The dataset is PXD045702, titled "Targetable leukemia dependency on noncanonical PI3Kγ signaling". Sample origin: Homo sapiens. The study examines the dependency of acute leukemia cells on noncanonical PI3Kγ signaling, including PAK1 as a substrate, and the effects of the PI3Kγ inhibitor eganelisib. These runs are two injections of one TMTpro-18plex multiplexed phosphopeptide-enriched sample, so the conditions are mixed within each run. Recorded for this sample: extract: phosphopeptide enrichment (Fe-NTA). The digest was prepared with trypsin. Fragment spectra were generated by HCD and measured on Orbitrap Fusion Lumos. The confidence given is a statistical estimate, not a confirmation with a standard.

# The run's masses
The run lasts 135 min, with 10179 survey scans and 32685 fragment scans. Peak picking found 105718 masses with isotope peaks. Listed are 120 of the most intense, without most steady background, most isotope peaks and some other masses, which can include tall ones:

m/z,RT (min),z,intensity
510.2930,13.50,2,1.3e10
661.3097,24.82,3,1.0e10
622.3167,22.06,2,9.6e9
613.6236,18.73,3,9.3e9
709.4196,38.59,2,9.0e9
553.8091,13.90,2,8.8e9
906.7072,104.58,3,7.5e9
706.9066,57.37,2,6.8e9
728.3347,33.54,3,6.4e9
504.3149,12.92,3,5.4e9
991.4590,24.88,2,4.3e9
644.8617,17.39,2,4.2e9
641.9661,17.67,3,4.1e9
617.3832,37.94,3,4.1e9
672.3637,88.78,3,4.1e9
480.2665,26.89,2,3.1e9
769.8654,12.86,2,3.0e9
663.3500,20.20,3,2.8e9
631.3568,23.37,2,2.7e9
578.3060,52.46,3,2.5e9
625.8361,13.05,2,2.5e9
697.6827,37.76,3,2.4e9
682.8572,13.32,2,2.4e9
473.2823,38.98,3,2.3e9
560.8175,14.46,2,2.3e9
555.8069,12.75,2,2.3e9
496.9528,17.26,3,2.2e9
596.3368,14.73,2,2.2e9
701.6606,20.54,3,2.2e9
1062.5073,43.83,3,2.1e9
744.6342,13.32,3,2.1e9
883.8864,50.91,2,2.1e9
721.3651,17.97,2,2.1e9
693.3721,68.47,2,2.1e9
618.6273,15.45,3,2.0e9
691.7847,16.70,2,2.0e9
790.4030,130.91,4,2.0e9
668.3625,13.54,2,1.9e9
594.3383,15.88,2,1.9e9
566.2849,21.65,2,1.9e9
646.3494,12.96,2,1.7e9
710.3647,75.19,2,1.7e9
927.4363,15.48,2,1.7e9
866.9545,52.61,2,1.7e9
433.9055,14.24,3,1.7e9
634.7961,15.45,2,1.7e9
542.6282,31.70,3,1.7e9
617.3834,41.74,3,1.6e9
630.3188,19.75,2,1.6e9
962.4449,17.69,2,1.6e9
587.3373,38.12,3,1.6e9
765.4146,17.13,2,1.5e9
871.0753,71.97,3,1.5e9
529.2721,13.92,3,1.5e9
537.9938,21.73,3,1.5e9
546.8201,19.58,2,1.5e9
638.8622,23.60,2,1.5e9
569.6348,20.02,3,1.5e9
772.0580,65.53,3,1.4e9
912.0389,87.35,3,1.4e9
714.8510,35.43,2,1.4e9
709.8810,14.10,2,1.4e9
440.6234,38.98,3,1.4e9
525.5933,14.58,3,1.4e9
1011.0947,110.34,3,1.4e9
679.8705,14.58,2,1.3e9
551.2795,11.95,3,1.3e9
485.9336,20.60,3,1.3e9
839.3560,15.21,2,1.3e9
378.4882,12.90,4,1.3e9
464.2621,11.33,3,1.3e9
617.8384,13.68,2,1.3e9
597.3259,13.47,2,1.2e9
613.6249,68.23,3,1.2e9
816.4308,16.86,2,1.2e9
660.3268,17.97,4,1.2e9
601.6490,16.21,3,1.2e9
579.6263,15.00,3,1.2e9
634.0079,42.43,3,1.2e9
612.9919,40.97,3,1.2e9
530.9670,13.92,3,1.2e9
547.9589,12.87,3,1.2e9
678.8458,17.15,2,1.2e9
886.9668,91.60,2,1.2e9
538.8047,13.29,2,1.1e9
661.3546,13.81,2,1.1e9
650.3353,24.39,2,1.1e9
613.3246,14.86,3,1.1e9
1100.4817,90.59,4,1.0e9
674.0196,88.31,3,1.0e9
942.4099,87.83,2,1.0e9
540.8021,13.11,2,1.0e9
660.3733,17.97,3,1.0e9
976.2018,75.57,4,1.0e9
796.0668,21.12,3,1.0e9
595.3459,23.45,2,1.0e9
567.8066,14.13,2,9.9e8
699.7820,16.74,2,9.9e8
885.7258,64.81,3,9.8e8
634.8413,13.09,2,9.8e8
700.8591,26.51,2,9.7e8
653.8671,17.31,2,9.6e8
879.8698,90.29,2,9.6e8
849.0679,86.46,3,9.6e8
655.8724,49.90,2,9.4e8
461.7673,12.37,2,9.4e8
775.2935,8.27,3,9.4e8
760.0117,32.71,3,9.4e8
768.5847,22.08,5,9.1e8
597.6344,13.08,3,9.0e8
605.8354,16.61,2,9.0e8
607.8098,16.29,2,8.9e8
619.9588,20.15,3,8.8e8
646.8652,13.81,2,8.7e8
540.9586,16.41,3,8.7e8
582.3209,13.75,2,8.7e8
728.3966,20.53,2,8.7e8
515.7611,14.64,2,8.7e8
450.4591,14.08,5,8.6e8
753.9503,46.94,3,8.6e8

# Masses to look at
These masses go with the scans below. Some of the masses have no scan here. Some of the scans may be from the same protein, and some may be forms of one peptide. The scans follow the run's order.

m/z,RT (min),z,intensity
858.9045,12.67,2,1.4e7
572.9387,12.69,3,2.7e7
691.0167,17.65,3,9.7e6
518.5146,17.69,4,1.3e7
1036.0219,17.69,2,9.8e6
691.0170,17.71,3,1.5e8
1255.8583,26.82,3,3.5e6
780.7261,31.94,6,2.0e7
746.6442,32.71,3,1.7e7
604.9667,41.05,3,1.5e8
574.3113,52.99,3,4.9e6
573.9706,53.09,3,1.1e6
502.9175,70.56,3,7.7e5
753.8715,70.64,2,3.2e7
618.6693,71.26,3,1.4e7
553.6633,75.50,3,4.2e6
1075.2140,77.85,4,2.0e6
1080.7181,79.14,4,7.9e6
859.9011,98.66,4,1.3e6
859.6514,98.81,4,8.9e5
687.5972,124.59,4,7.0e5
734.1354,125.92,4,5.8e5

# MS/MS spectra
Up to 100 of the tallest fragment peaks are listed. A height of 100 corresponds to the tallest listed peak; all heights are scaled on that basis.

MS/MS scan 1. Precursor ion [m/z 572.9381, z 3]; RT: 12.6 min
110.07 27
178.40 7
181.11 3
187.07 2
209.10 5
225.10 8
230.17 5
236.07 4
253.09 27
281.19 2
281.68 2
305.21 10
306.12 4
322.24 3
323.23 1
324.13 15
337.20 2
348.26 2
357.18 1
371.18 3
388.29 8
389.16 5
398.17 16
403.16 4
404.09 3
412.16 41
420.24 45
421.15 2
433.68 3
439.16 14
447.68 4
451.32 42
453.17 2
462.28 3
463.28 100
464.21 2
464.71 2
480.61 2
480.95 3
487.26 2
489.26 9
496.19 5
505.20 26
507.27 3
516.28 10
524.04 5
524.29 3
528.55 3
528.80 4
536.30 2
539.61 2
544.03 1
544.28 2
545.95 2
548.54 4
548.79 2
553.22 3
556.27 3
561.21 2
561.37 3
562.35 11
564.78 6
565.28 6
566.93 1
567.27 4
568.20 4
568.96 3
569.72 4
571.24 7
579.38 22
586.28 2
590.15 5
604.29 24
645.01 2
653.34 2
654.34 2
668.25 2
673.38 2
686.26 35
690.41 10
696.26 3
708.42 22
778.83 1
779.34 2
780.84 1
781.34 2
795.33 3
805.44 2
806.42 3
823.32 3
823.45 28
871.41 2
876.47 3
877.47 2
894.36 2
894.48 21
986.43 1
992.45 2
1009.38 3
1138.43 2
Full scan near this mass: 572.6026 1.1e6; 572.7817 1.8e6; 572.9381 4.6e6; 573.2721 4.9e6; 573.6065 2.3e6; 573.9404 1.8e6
Ion assignments: y1 451.32, y2 579.38, y3 708.42, y4 823.45, y5 894.48, y6++ 516.28, b1 420.24, b2 571.24, b3 686.26, b4 823.32, b4++ 412.16, b5 894.36, b5++ 447.68, b6 1009.38, b6++ 505.20, b7 1138.43, b7++ 569.72, y2-H2O 561.37, y2-NH3 562.35, y2-NH3++ 281.68, y3-H2O 690.41, y4-H2O 805.44, y4-NH3 806.42, y5-H2O 876.47, y5-NH3 877.47, y6-H2O++ 507.27, y7-H2O++ 564.78, b2-H2O 553.22, b3-H2O 668.25, b4-H2O++ 403.16, b6-H2O++ 496.19, a4 795.33, prec-H2O+++ 566.93, int. HA-CO 181.11, int. AD 187.07, int. HA 209.10, int. DH-CO 225.10, int. DH 253.09, int. DHA 324.13, int. C(+47.98)DH 404.09, int. DHAD 439.16, int. HADE 453.17, imm H 110.07, cleaved tag 305.21, y7-H2O++ 13C 565.28
Ranking: {"(+304.21)-DC(+47.98)DHADEQK(+304.21)": "probable, 90%"}
From: CCHC-type zinc finger nucleic acid binding protein (CNBP, P62633)

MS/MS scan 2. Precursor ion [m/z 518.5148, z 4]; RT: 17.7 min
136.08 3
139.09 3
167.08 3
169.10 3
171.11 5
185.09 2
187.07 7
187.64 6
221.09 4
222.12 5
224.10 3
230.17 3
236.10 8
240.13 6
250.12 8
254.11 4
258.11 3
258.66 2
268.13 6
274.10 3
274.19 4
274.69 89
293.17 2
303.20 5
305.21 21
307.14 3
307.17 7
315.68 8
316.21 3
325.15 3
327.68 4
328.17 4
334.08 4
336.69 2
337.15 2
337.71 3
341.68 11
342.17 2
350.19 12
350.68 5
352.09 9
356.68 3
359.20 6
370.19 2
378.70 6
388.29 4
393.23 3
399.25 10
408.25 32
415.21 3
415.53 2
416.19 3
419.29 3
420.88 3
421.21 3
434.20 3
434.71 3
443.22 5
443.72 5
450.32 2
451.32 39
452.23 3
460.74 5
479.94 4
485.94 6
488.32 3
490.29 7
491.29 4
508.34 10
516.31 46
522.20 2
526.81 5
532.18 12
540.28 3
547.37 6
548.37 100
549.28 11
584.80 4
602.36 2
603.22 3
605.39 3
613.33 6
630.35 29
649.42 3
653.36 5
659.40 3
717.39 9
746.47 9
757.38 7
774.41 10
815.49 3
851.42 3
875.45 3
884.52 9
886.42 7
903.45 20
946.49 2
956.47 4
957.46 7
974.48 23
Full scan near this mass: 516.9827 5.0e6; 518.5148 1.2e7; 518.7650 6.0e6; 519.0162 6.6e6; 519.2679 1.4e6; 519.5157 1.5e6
Ion assignments: y1 451.32, y2 548.37, y2++ 274.69, y3 649.42, y4 746.47, y7++ 549.28, y8++ 584.80, b2 516.31, b3 630.35, b4 717.39, b5 774.41, b6 903.45, b7 974.48, y3-H2O++ 316.21, y5-H3PO4 815.49, y5-H3PO4++ 408.25, y7-H2O++ 540.28, b3-NH3 613.33, b5-NH3 757.38, b6-NH3 886.42, b7-H2O 956.47, b7-NH3 957.46, a2 488.32, a3 602.36, a6 875.45, a7 946.49, int. PS-H2O 167.08, int. AP 169.10, int. PS 185.09, int. GE 187.07, int. GEA 258.11, int. SGE 274.10, int. PSS(+79.97)-H2O 334.08, int. PSS(+79.97) 352.09, cleaved tag 305.21
Ranking: {"(+304.21)-PNNSGEAPSS(+79.97)PTPK(+304.21)": "probable, 95%"}
From: DNA ligase 3 (LIG3, P49916)

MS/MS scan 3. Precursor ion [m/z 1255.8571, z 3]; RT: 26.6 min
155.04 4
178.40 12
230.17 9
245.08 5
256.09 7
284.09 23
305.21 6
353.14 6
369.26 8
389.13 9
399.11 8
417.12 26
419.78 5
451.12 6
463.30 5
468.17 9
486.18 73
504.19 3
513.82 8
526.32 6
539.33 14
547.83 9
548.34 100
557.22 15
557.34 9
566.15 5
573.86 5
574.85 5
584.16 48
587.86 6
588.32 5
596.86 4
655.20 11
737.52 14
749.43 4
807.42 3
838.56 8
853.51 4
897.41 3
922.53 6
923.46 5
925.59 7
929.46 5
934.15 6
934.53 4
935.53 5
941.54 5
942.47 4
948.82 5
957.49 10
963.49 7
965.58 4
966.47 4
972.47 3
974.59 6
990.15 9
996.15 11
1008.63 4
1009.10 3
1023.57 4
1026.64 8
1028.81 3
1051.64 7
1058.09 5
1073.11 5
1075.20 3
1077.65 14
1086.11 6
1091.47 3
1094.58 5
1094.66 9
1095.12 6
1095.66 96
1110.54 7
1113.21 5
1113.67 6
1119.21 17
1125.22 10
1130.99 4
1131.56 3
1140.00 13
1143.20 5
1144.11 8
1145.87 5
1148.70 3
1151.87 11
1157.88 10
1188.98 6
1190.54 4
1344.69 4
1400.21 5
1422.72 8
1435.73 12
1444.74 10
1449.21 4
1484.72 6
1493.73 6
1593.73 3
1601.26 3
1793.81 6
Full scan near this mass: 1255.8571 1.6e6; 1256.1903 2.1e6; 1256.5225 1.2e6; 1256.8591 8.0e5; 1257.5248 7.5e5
Ion assignments: -
Ranking: unknown

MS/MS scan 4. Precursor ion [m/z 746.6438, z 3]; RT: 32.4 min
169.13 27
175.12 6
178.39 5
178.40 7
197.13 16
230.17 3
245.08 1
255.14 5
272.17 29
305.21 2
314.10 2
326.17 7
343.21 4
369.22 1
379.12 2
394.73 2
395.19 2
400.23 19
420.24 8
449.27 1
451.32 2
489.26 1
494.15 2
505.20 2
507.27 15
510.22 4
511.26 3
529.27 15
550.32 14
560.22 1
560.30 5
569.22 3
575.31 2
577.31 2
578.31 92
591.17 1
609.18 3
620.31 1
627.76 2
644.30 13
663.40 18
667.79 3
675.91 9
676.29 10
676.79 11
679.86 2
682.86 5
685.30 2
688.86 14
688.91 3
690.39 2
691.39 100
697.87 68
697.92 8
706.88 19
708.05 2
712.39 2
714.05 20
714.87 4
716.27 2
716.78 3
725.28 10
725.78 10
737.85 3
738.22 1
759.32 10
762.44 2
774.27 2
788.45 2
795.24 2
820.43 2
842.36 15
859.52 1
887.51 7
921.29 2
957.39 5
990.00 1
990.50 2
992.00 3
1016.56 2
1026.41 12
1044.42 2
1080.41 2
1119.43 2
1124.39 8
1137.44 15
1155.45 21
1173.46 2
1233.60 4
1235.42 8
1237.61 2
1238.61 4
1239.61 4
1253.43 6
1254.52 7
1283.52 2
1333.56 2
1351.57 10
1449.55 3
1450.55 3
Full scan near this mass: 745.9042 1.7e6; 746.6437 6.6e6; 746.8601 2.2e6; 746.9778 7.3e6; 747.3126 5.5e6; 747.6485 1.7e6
Ion assignments: y1 175.12, y2 272.17, y3 343.21, y4 400.23, y5 529.27, y6 644.30, y7 759.32, y13++ 774.27, b1 420.24, b2 507.27, b3 578.31, b4 691.39, b5 788.45, b6 887.51, b7 1016.56, y2-NH3 255.14, y5-H2O 511.26, y8-H3PO4 842.36, y9-H3PO4 957.39, y10-H3PO4 1124.39, y11-H3PO4 1253.43, y13-H3PO4 1449.55, y13-H3PO4++ 725.28, b2-H2O 489.26, b3-H2O 560.30, a3 550.32, a4 663.40, a6 859.52, int. PV-CO 169.13, int. PV 197.13, int. DE 245.08, int. PVE 326.17, cleaved tag 305.21, y13-H3PO4++ 13C 725.78, y13-H3PO4 13C 1450.55
Ranking: {"(+304.21)-DSAIPVES(+79.97)DT(+79.97)DDEGAPR": "secure, 99%"}
From: 60S ribosomal export protein NMD3 (NMD3, Q96D46)

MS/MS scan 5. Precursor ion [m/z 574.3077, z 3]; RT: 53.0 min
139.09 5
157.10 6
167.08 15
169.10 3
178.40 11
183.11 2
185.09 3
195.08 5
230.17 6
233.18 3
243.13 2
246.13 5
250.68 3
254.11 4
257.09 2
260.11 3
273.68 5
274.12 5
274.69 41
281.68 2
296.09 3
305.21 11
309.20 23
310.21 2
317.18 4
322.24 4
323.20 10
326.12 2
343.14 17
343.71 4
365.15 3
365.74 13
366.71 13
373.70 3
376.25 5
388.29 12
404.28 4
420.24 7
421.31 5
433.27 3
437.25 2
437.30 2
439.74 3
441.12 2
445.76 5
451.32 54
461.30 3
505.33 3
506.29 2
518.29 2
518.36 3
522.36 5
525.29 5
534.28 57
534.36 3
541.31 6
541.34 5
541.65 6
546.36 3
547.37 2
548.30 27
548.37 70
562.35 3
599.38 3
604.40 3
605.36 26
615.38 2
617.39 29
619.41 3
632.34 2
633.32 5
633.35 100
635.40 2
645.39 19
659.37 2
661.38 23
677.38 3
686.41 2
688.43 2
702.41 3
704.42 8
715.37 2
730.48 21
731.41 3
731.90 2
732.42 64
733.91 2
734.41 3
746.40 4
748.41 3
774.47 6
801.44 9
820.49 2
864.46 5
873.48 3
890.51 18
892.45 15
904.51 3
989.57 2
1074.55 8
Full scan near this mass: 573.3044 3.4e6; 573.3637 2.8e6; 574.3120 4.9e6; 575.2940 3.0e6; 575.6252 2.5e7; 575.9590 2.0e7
Ion assignments: y1 451.32, y2 548.37, y2++ 274.69, y3 715.37, b1 420.24, b2 534.28, b3 633.35, b4 732.42, b5 892.45, y3-H3PO4 617.39, y3-H3PO4++ 309.20, y4-H3PO4 730.48, y4-H3PO4++ 365.74, y5-H3PO4 890.51, y5-H3PO4++ 445.76, y6-H3PO4 989.57, b7-H3PO4 1074.55, a2 506.29, a3 605.36, a4 704.42, a5 864.46, prec-H3PO4+++ 541.31, int. C(+57.02)L-CO 246.13, int. VC(+57.02) 260.11, int. C(+57.02)L 274.12, int. C(+57.02)LS(+79.97) 441.12, cleaved tag 305.21, prec-H3PO4+++ 13C 541.65
Ranking: {"(+304.21)-DNVVC(+57.02)LS(+79.97)PK(+304.21) selected as M+1": "secure, 99%"}
From: 60S ribosomal export protein NMD3 (NMD3, Q96D46)

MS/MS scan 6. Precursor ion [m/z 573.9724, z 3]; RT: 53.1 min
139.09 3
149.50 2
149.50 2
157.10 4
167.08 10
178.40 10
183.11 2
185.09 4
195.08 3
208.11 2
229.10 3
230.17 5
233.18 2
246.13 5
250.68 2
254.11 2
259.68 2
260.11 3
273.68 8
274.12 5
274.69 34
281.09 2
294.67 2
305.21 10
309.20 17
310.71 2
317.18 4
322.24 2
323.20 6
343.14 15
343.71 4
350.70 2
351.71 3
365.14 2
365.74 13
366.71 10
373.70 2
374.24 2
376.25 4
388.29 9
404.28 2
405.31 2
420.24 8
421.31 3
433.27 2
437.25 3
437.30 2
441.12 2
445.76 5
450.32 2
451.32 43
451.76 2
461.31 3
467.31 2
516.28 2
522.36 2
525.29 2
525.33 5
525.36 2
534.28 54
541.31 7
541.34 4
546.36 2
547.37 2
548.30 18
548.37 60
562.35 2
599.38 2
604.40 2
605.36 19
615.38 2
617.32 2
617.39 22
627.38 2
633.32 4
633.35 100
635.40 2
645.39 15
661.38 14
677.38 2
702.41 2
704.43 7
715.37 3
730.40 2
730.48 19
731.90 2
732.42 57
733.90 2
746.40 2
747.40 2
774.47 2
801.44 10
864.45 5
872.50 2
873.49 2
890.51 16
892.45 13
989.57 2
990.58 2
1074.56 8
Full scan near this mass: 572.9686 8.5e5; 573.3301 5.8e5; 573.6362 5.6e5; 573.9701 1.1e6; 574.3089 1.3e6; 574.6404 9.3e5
Ion assignments: y1 451.32, y2 548.37, y2++ 274.69, y3 715.37, b1 420.24, b2 534.28, b3 633.35, b4 732.42, b5 892.45, y3-H3PO4 617.39, y3-H3PO4++ 309.20, y4-H3PO4 730.48, y4-H3PO4++ 365.74, y5-H3PO4 890.51, y5-H3PO4++ 445.76, y6-H3PO4 989.57, b7-H3PO4 1074.56, a3 605.36, a4 704.43, a5 864.45, prec-H3PO4+++ 541.31, int. C(+57.02)L-CO 246.13, int. VC(+57.02) 260.11, int. C(+57.02)L 274.12, int. LS(+79.97) 281.09, int. C(+57.02)LS(+79.97) 441.12, cleaved tag 305.21, y6-H3PO4 13C 990.58
Ranking: {"(+304.21)-DNVVC(+57.02)LS(+79.97)PK(+304.21)": "secure, 99%"}
From: 60S ribosomal export protein NMD3 (NMD3, Q96D46)

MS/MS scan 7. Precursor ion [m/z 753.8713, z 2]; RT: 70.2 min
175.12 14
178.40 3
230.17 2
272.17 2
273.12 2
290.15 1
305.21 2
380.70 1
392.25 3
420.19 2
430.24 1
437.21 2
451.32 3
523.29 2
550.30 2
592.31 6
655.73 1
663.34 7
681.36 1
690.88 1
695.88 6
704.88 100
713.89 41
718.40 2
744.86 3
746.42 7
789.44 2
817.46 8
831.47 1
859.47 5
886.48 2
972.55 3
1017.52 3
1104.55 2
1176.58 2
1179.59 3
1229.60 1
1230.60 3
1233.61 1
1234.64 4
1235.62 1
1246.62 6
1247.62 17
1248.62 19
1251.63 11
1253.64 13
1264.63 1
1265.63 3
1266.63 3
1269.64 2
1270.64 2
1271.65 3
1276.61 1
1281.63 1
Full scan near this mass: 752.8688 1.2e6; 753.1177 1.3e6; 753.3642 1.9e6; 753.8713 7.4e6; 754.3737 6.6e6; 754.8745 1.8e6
Ion assignments: y1 175.12, y2 290.15, y3 437.21, y4 550.30, y6 746.42, y7 817.46, b1 392.25, b2 523.29, y2-NH3 273.12, y3-NH3 420.19, y8-H3PO4 886.48, y9-H3PO4 1017.52, b3-H3PO4 592.31, b4-H3PO4 663.34, b6-H3PO4 859.47, b7-H3PO4 972.55, b9-H3PO4 1234.64, prec-H3PO4++ 704.88, prec-H2O++ 744.86, cleaved tag 305.21
Ranking: {"(+304.21)-SMS(+79.97)APVIFDR": "secure, 99%"}
From: Sorting nexin-2 (SNX2, O60749)

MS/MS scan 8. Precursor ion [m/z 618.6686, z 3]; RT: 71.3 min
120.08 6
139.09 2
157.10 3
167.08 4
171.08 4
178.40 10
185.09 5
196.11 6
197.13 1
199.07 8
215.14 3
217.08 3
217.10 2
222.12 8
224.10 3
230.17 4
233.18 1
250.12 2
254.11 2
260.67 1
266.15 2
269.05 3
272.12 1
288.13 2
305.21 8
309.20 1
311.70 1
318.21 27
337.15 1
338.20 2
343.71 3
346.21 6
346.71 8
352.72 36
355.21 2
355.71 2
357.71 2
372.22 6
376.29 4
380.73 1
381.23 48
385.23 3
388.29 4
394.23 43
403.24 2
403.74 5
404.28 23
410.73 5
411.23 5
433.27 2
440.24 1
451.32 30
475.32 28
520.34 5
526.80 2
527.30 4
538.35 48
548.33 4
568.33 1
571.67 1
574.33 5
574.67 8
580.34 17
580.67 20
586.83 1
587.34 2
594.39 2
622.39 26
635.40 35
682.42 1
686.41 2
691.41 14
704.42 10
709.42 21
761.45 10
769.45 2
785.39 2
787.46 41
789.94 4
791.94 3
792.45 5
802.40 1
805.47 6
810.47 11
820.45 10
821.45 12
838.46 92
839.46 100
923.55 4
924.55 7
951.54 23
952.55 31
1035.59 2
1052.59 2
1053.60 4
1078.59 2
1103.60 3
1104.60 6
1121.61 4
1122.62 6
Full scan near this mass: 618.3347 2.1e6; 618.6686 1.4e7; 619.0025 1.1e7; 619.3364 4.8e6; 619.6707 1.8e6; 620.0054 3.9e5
Ion assignments: y1 451.32, y2 538.35, y3 635.40, y3++ 318.21, y4 802.40, b1 404.28, b2 475.32, b3 622.39, b4 709.42, b5 838.46, b6 951.54, b7 1052.59, y2-H2O 520.34, y2-H2O++ 260.67, y3-H2O++ 309.20, y4-H3PO4 704.42, y4-H3PO4++ 352.72, y5-H3PO4 805.47, y5-H3PO4++ 403.24, b4-H2O 691.41, b5-H2O 820.45, b8-H3PO4 1121.61, a1 376.29, a3 594.39, a5 810.47, a6 923.55, int. PS-CO 157.10, int. PS-H2O 167.08, int. PS 185.09, int. IT-H2O 197.13, int. SE-H2O 199.07, int. IT 215.14, int. SE 217.08, int. TS(+79.97) 269.05, imm F 120.08, cleaved tag 305.21
Ranking: {"(+304.21)-VAFSEITS(+79.97)PSK(+304.21)": "secure, 99%"}
From: Origin recognition complex subunit 1 (ORC1, Q13415)

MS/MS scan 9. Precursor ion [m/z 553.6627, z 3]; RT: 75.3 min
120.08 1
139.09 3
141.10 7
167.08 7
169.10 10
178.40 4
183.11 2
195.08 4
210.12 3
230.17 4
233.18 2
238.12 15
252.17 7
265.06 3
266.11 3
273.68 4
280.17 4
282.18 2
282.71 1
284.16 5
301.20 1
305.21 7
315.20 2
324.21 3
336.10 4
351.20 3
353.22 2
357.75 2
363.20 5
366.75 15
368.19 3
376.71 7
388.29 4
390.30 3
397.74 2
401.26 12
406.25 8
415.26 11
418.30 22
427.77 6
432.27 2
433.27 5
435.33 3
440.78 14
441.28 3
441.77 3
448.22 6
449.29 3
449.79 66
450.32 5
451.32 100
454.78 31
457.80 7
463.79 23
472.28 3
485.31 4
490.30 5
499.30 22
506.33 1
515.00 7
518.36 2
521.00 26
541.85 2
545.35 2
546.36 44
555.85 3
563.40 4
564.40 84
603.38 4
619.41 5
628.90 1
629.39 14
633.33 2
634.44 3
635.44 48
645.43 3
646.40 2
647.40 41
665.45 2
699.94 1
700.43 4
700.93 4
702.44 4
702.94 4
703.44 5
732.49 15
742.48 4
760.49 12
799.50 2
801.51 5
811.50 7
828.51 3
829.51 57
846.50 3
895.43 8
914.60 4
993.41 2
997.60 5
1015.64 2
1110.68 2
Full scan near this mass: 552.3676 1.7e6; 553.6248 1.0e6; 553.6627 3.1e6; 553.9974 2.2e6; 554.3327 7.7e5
Ion assignments: y1 451.32, y2 564.40, y2++ 282.71, y3 635.44, y4 732.49, y4++ 366.75, b1 418.30, b2 546.36, b3 647.40, b4 760.49, y5-H3PO4 801.51, y5-H3PO4++ 401.26, y6-H3PO4 914.60, y6-H3PO4++ 457.80, y7-H3PO4 1015.64, b3-H2O 629.39, b4-H2O 742.48, b5-H3PO4 829.51, b7-H3PO4 997.60, b8-H3PO4 1110.68, a1 390.30, a2 518.36, a3 619.41, prec-H3PO4+++ 521.00, int. PA-CO 141.10, int. PA 169.10, int. S(+79.97)P 265.06, int. PAL 282.18, int. S(+79.97)PA 336.10, cleaved tag 305.21
Ranking: {"(+304.21)-LQTLS(+79.97)PALK(+304.21)": "secure, 99%"}
From: Origin recognition complex subunit 1 (ORC1, Q13415)

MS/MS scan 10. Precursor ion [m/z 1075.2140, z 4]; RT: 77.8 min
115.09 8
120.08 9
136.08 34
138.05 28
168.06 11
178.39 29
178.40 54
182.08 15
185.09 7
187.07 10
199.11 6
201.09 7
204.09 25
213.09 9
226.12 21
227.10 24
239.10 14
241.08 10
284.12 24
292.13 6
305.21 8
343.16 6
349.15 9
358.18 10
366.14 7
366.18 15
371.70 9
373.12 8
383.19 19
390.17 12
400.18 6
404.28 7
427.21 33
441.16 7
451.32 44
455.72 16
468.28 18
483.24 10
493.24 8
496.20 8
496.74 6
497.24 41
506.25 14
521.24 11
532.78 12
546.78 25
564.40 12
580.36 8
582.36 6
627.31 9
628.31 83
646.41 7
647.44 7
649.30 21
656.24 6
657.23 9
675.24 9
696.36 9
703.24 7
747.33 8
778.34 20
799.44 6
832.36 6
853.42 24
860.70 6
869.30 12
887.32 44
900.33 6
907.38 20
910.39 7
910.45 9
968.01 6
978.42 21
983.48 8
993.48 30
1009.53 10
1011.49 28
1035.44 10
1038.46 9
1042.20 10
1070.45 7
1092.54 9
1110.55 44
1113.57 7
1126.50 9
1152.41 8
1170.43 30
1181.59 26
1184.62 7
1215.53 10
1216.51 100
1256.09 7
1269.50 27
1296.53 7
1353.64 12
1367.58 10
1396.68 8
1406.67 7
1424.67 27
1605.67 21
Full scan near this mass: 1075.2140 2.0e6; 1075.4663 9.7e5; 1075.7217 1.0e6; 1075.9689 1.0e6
Ion assignments: y1 182.08, y2 239.10, y10 1216.51, y13 1605.67, b1 468.28, b2 628.31, b4 853.42, b5 910.45, b6 1011.49, b7 1110.55, b8 1181.59, b10 1353.64, b11 1424.67, y3-H2O 292.13, b6-H2O 993.48, b7-H2O 1092.54, b11-H2O 1406.67, a11 1396.68, int. GAP 226.12, int. PGE 284.12, int. VADG 343.16, int. YPP 358.18, int. DC(+57.02)P 373.12, int. PGEV 383.19, int. PEY 390.17, int. PSGTG 400.18, int. PDPGE 496.20, int. YPPY 521.24, int. PPYYQ 649.30, int. PEYPPY 747.33, int. PPYYQE 778.34, imm Y 136.08, cleaved tag 305.21
Ranking: {"(+304.21)-YC(+57.02)PQGTVADGAPSGTGDC(+57.02)PDPGEVPEYPPYYQEEAGY": "probable, 90%"}
From: Calponin-2 (CNN2, Q99439)

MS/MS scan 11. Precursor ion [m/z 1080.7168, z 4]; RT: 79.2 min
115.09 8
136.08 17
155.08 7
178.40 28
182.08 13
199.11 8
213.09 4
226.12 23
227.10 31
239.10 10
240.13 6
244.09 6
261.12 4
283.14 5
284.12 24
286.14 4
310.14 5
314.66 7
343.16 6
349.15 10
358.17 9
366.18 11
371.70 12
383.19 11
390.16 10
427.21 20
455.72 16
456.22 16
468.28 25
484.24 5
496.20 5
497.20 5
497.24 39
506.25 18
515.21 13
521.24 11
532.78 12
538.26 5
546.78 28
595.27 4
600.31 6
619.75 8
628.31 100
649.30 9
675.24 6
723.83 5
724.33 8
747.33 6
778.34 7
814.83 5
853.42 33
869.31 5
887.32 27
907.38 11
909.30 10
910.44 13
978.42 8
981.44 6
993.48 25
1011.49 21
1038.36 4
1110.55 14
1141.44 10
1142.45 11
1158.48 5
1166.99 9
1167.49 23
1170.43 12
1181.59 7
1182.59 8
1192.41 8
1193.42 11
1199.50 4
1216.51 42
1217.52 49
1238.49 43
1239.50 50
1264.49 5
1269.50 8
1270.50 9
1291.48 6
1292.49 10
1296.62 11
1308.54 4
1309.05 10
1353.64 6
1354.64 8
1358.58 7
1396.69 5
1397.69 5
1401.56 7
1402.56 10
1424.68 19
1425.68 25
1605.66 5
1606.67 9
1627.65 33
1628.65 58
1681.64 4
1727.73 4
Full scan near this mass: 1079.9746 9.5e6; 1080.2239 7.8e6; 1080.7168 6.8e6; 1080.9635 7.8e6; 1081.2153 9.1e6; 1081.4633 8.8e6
Ion assignments: y1 182.08, y2 239.10, y3 310.14, y9 1141.44, y10 1238.49, y11 1401.56, y13 1627.65, b1 468.28, b2 628.31, b4 853.42, b5 910.44, b6 1011.49, b7 1110.55, b8 1181.59, b9 1296.62, b10 1353.64, b11 1424.68, b6-H2O 993.48, a2 600.31, a11 1396.69, int. GAP 226.12, int. ADG 244.09, int. PQG 283.14, int. PGE 284.12, int. VAD 286.14, int. VADG 343.16, int. YPP 358.17, int. PGEV 383.19, int. PEY 390.16, int. PDPGE 496.20, int. PSGTGD 515.21, int. YPPY 521.24, int. PDPGEV 595.27, int. PPYYQ 649.30, int. PEYPPY 747.33, imm Y 136.08, y9 13C 1142.45, b8 13C 1182.59, y10 13C 1239.50, b10 13C 1354.64, a11 13C 1397.69, y11 13C 1402.56, b11 13C 1425.68, y13 13C 1628.65
Ranking: {"(+304.21)-YC(+57.02)PQGTVADGAPSGTGDC(+57.02)PDPGEVPEYPPYYQEEAGY with a sodium ion in place of a proton (+21.982 Da); the site is not settled": "uncertain, 40%"}
From: Calponin-2 (CNN2, Q99439), if the peptide is right

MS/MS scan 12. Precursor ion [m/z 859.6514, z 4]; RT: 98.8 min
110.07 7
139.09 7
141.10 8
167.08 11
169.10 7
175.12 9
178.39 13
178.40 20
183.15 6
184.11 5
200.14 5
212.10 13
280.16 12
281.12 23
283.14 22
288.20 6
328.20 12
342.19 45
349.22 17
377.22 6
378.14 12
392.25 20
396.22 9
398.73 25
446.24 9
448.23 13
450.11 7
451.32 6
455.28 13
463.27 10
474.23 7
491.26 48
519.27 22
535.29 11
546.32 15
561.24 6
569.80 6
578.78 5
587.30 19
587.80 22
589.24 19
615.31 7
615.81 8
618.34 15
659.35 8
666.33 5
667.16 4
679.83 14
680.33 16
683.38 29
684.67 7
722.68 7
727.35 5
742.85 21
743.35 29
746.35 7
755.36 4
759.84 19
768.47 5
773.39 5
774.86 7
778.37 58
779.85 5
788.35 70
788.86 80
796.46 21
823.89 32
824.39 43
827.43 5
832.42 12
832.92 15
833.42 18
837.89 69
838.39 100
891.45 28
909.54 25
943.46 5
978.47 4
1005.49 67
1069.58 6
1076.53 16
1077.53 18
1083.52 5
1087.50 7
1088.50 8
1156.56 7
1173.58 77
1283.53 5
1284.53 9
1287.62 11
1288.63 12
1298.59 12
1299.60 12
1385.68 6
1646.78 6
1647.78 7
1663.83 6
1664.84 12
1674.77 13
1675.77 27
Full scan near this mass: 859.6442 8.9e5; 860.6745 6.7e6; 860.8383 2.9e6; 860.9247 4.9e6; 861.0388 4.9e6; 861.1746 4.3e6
Ion assignments: y1 175.12, y2 288.20, y3 448.23, y4 519.27, y5 618.34, y6 778.37, y7 891.45, y8 1005.49, y9 1076.53, y10 1173.58, y10++ 587.30, y11 1287.62, b1 392.25, b3 546.32, b4 683.38, b4++ 342.19, b5 796.46, b5++ 398.73, b6 909.54, b6++ 455.28, b7 1069.58, b7++ 535.29, b8++ 615.31, b9++ 679.83, b10++ 759.84, b11++ 788.35, b12 1674.77, b12++ 837.89, y10-NH3 1156.56, y10-NH3++ 578.78, y13-H3PO4++ 727.35, y15-H3PO4 1663.83, y15-H3PO4++ 832.42, a5 768.47, a12 1646.78, int. PA-CO 141.10, int. PA 169.10, int. PN-CO 184.11, int. PN 212.10, int. NPA 283.14, int. PIS(+79.97) 378.14, int. PANI 396.22, int. C(+57.02)C(+57.02)E 450.11, int. PIS(+79.97)PN 589.24, imm H 110.07, y10++ 13C 587.80, b8++ 13C 615.81, b9++ 13C 680.33, b11++ 13C 788.86, y15-H3PO4++ 13C 832.92, y15-H3PO4++ 13C2 833.42, b12++ 13C 838.39, y9 13C 1077.53, y11 13C 1288.63, a12 13C 1647.78
Ranking: {"(+304.21)-SPGHILC(+57.02)C(+57.02)EC(+57.02)GVPIS(+79.97)PNPANIC(+57.02)VAC(+57.02)LR": "secure, 99%"}
From: 60S ribosomal export protein NMD3 (NMD3, Q96D46)

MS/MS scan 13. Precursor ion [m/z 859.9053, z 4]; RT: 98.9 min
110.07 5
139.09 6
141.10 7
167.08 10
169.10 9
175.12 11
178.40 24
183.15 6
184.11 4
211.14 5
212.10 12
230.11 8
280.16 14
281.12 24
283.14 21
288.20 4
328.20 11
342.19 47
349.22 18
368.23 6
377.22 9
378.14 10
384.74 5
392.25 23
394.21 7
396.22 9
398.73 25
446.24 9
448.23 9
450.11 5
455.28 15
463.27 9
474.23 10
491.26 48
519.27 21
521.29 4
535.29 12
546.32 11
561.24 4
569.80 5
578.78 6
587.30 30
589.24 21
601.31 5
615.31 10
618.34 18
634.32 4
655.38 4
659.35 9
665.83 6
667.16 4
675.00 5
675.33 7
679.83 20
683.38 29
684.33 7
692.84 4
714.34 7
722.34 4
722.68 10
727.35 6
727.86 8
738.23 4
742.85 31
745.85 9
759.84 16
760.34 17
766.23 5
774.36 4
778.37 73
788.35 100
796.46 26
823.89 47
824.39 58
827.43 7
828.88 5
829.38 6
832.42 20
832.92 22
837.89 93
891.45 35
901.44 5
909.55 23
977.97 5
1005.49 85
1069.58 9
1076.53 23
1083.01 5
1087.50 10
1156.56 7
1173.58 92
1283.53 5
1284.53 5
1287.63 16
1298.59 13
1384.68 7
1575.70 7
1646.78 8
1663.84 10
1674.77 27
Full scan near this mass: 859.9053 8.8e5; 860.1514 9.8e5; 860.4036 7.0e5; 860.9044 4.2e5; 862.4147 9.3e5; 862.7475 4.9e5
Ion assignments: y1 175.12, y2 288.20, y3 448.23, y4 519.27, y5 618.34, y6 778.37, y7 891.45, y8 1005.49, y9 1076.53, y10 1173.58, y10++ 587.30, y11 1287.63, y12 1384.68, y12++ 692.84, b1 392.25, b3 546.32, b4 683.38, b4++ 342.19, b5 796.46, b5++ 398.73, b6 909.55, b6++ 455.28, b7 1069.58, b7++ 535.29, b8++ 615.31, b9++ 679.83, b10++ 759.84, b11 1575.70, b11++ 788.35, b12 1674.77, b12++ 837.89, y5-NH3 601.31, y10-NH3 1156.56, y10-NH3++ 578.78, y12-NH3++ 684.33, y13-H3PO4++ 727.35, y15-H3PO4 1663.84, y15-H3PO4++ 832.42, b12-H2O++ 828.88, b17-H3PO4++ 1083.01, a4 655.38, a12 1646.78, int. PA-CO 141.10, int. PA 169.10, int. PI-CO 183.15, int. PN-CO 184.11, int. PI 211.14, int. PN 212.10, int. NPA 283.14, int. PIS(+79.97) 378.14, int. PANI 396.22, int. C(+57.02)C(+57.02)E 450.11, int. PIS(+79.97)PN 589.24, imm H 110.07, y13-H3PO4++ 13C 727.86, b10++ 13C 760.34, b12-H2O++ 13C 829.38, y15-H3PO4++ 13C 832.92
Ranking: {"(+304.21)-SPGHILC(+57.02)C(+57.02)EC(+57.02)GVPIS(+79.97)PNPANIC(+57.02)VAC(+57.02)LR selected as M+1": "secure, 99%"}
From: 60S ribosomal export protein NMD3 (NMD3, Q96D46)

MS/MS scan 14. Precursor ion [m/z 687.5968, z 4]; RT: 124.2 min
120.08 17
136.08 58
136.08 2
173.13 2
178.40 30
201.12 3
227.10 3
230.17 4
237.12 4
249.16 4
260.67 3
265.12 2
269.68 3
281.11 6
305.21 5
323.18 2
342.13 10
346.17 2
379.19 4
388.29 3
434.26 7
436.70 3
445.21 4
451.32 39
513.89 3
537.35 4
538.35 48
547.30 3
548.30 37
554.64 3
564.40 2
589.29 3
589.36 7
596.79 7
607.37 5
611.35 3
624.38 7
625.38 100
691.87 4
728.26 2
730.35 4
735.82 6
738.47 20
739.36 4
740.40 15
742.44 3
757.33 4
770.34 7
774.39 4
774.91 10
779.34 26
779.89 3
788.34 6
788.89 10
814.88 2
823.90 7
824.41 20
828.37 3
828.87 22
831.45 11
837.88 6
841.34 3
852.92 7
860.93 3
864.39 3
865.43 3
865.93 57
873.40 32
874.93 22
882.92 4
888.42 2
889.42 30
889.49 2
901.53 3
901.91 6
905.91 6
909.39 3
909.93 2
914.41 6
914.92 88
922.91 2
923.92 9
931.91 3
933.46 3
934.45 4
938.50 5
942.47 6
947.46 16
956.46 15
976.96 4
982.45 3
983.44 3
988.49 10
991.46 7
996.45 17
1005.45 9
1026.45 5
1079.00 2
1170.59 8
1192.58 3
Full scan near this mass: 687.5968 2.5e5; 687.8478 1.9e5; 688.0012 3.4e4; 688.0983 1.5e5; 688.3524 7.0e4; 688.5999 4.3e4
Ion assignments: -
Ranking: no reliable match

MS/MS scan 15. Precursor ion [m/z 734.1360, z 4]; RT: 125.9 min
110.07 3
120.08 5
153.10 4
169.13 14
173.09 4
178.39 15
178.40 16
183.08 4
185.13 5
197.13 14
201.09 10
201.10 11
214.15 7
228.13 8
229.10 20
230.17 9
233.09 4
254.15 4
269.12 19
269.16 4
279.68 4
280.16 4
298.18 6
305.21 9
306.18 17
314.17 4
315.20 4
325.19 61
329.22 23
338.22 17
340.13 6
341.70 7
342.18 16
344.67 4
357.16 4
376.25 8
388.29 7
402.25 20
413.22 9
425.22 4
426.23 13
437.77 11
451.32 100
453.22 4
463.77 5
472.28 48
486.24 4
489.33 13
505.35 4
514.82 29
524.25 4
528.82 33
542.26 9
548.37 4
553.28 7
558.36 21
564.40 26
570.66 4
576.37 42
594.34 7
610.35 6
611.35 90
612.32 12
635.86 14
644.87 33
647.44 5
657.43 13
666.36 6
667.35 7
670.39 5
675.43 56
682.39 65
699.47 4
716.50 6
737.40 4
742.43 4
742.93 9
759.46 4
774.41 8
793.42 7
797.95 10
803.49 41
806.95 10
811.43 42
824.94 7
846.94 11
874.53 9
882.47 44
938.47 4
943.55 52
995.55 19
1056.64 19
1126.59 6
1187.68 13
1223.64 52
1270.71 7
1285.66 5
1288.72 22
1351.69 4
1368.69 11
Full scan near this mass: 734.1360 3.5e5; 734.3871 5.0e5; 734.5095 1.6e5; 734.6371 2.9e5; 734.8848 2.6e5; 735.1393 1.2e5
Ion assignments: y1 451.32, y2 611.35, y2++ 306.18, y3 682.39, y3++ 341.70, y4 811.43, y5 882.47, y6 995.55, y7 1126.59, y8 1223.64, y8++ 612.32, y9 1351.69, y11++ 774.41, y12++ 824.94, b1 376.25, b2 489.33, b3 576.37, b4 675.43, b5 803.49, b6 874.53, b9 1285.66, y4-H2O 793.42, y9-H2O++ 667.35, b3-H2O 558.36, b4-H2O 657.43, b7-H3PO4 943.55, b8-H3PO4 1056.64, b9-H3PO4 1187.68, b10-H3PO4 1288.72, b10-H2O 1368.69, a3 548.37, a4 647.44, int. PV-CO 169.13, int. AE-CO 173.09, int. AE-H2O 183.08, int. LA 185.13, int. PV 197.13, int. AE 201.09, int. PM-CO 201.10, int. VQ 228.13, int. PM 229.10, int. MT 233.09, int. TPV-H2O 280.16, int. TPV 298.18, int. LAE 314.17, int. PVQ 325.19, int. PML 342.18, int. QPM 357.16, int. PMLA 413.22, int. TPVQ 426.23, int. PMLAE 542.26, int. PVQPM 553.28, int. PVQPML 666.36, cleaved tag 305.21
Ranking: {"(+304.21)-ALSVQAS(+79.97)LMTPVQPMLAEAC(+57.02)K(+304.21)": "secure, 99%"}
From: DNA ligase 3 (LIG3, P49916)

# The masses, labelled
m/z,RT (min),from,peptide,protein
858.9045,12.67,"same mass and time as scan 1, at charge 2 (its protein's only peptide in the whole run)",(+304.21)-DC(+47.98)DHADEQK(+304.21),CNBP (rests on one peptide)
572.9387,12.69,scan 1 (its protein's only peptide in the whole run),(+304.21)-DC(+47.98)DHADEQK(+304.21),CNBP (rests on one peptide)
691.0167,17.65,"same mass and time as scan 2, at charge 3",(+304.21)-PNNSGEAPSS(+79.97)PTPK(+304.21),LIG3
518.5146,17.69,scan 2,(+304.21)-PNNSGEAPSS(+79.97)PTPK(+304.21),LIG3
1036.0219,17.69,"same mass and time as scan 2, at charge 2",(+304.21)-PNNSGEAPSS(+79.97)PTPK(+304.21),LIG3
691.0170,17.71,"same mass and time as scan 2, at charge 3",(+304.21)-PNNSGEAPSS(+79.97)PTPK(+304.21),LIG3
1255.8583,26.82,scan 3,unassigned,-
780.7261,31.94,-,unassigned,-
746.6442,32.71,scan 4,(+304.21)-DSAIPVES(+79.97)DT(+79.97)DDEGAPR,NMD3
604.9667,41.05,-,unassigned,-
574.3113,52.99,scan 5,(+304.21)-DNVVC(+57.02)LS(+79.97)PK(+304.21) selected as M+1,NMD3
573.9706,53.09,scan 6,(+304.21)-DNVVC(+57.02)LS(+79.97)PK(+304.21),NMD3
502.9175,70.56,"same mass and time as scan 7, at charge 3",(+304.21)-SMS(+79.97)APVIFDR,SNX2
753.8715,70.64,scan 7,(+304.21)-SMS(+79.97)APVIFDR,SNX2
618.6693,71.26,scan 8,(+304.21)-VAFSEITS(+79.97)PSK(+304.21),ORC1
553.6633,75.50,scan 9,(+304.21)-LQTLS(+79.97)PALK(+304.21),ORC1
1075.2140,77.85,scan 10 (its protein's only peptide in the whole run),(+304.21)-YC(+57.02)PQGTVADGAPSGTGDC(+57.02)PDPGEVPEYPPYYQEEAGY,CNN2 (rests on one peptide)
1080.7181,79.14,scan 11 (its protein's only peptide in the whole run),"(+304.21)-YC(+57.02)PQGTVADGAPSGTGDC(+57.02)PDPGEVPEYPPYYQEEAGY, carrying a sodium ion in place of a proton (+21.982 Da) at an undetermined site (only a guess)","CNN2, if the peptide is right (rests on one peptide)"
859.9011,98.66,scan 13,(+304.21)-SPGHILC(+57.02)C(+57.02)EC(+57.02)GVPIS(+79.97)PNPANIC(+57.02)VAC(+57.02)LR selected as M+1,NMD3
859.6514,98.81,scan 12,(+304.21)-SPGHILC(+57.02)C(+57.02)EC(+57.02)GVPIS(+79.97)PNPANIC(+57.02)VAC(+57.02)LR,NMD3
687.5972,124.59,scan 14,unassigned,-
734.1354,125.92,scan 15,(+304.21)-ALSVQAS(+79.97)LMTPVQPMLAEAC(+57.02)K(+304.21),LIG3

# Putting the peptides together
- Scans 2 and 15: 2 peptides of DNA ligase 3 (LIG3, P49916). These scans cover residues 233-246 and 470-490 of its 1009 residues.
- Scans 4, 5, 6, 12 and 13: 3 peptides of 60S ribosomal export protein NMD3 (NMD3, Q96D46). These scans cover residues 11-37, 252-260 and 461-477 of its 503 residues.
- Scans 8 and 9: 2 peptides of Origin recognition complex subunit 1 (ORC1, Q13415). These scans cover residues 266-276 and 283-291 of its 861 residues.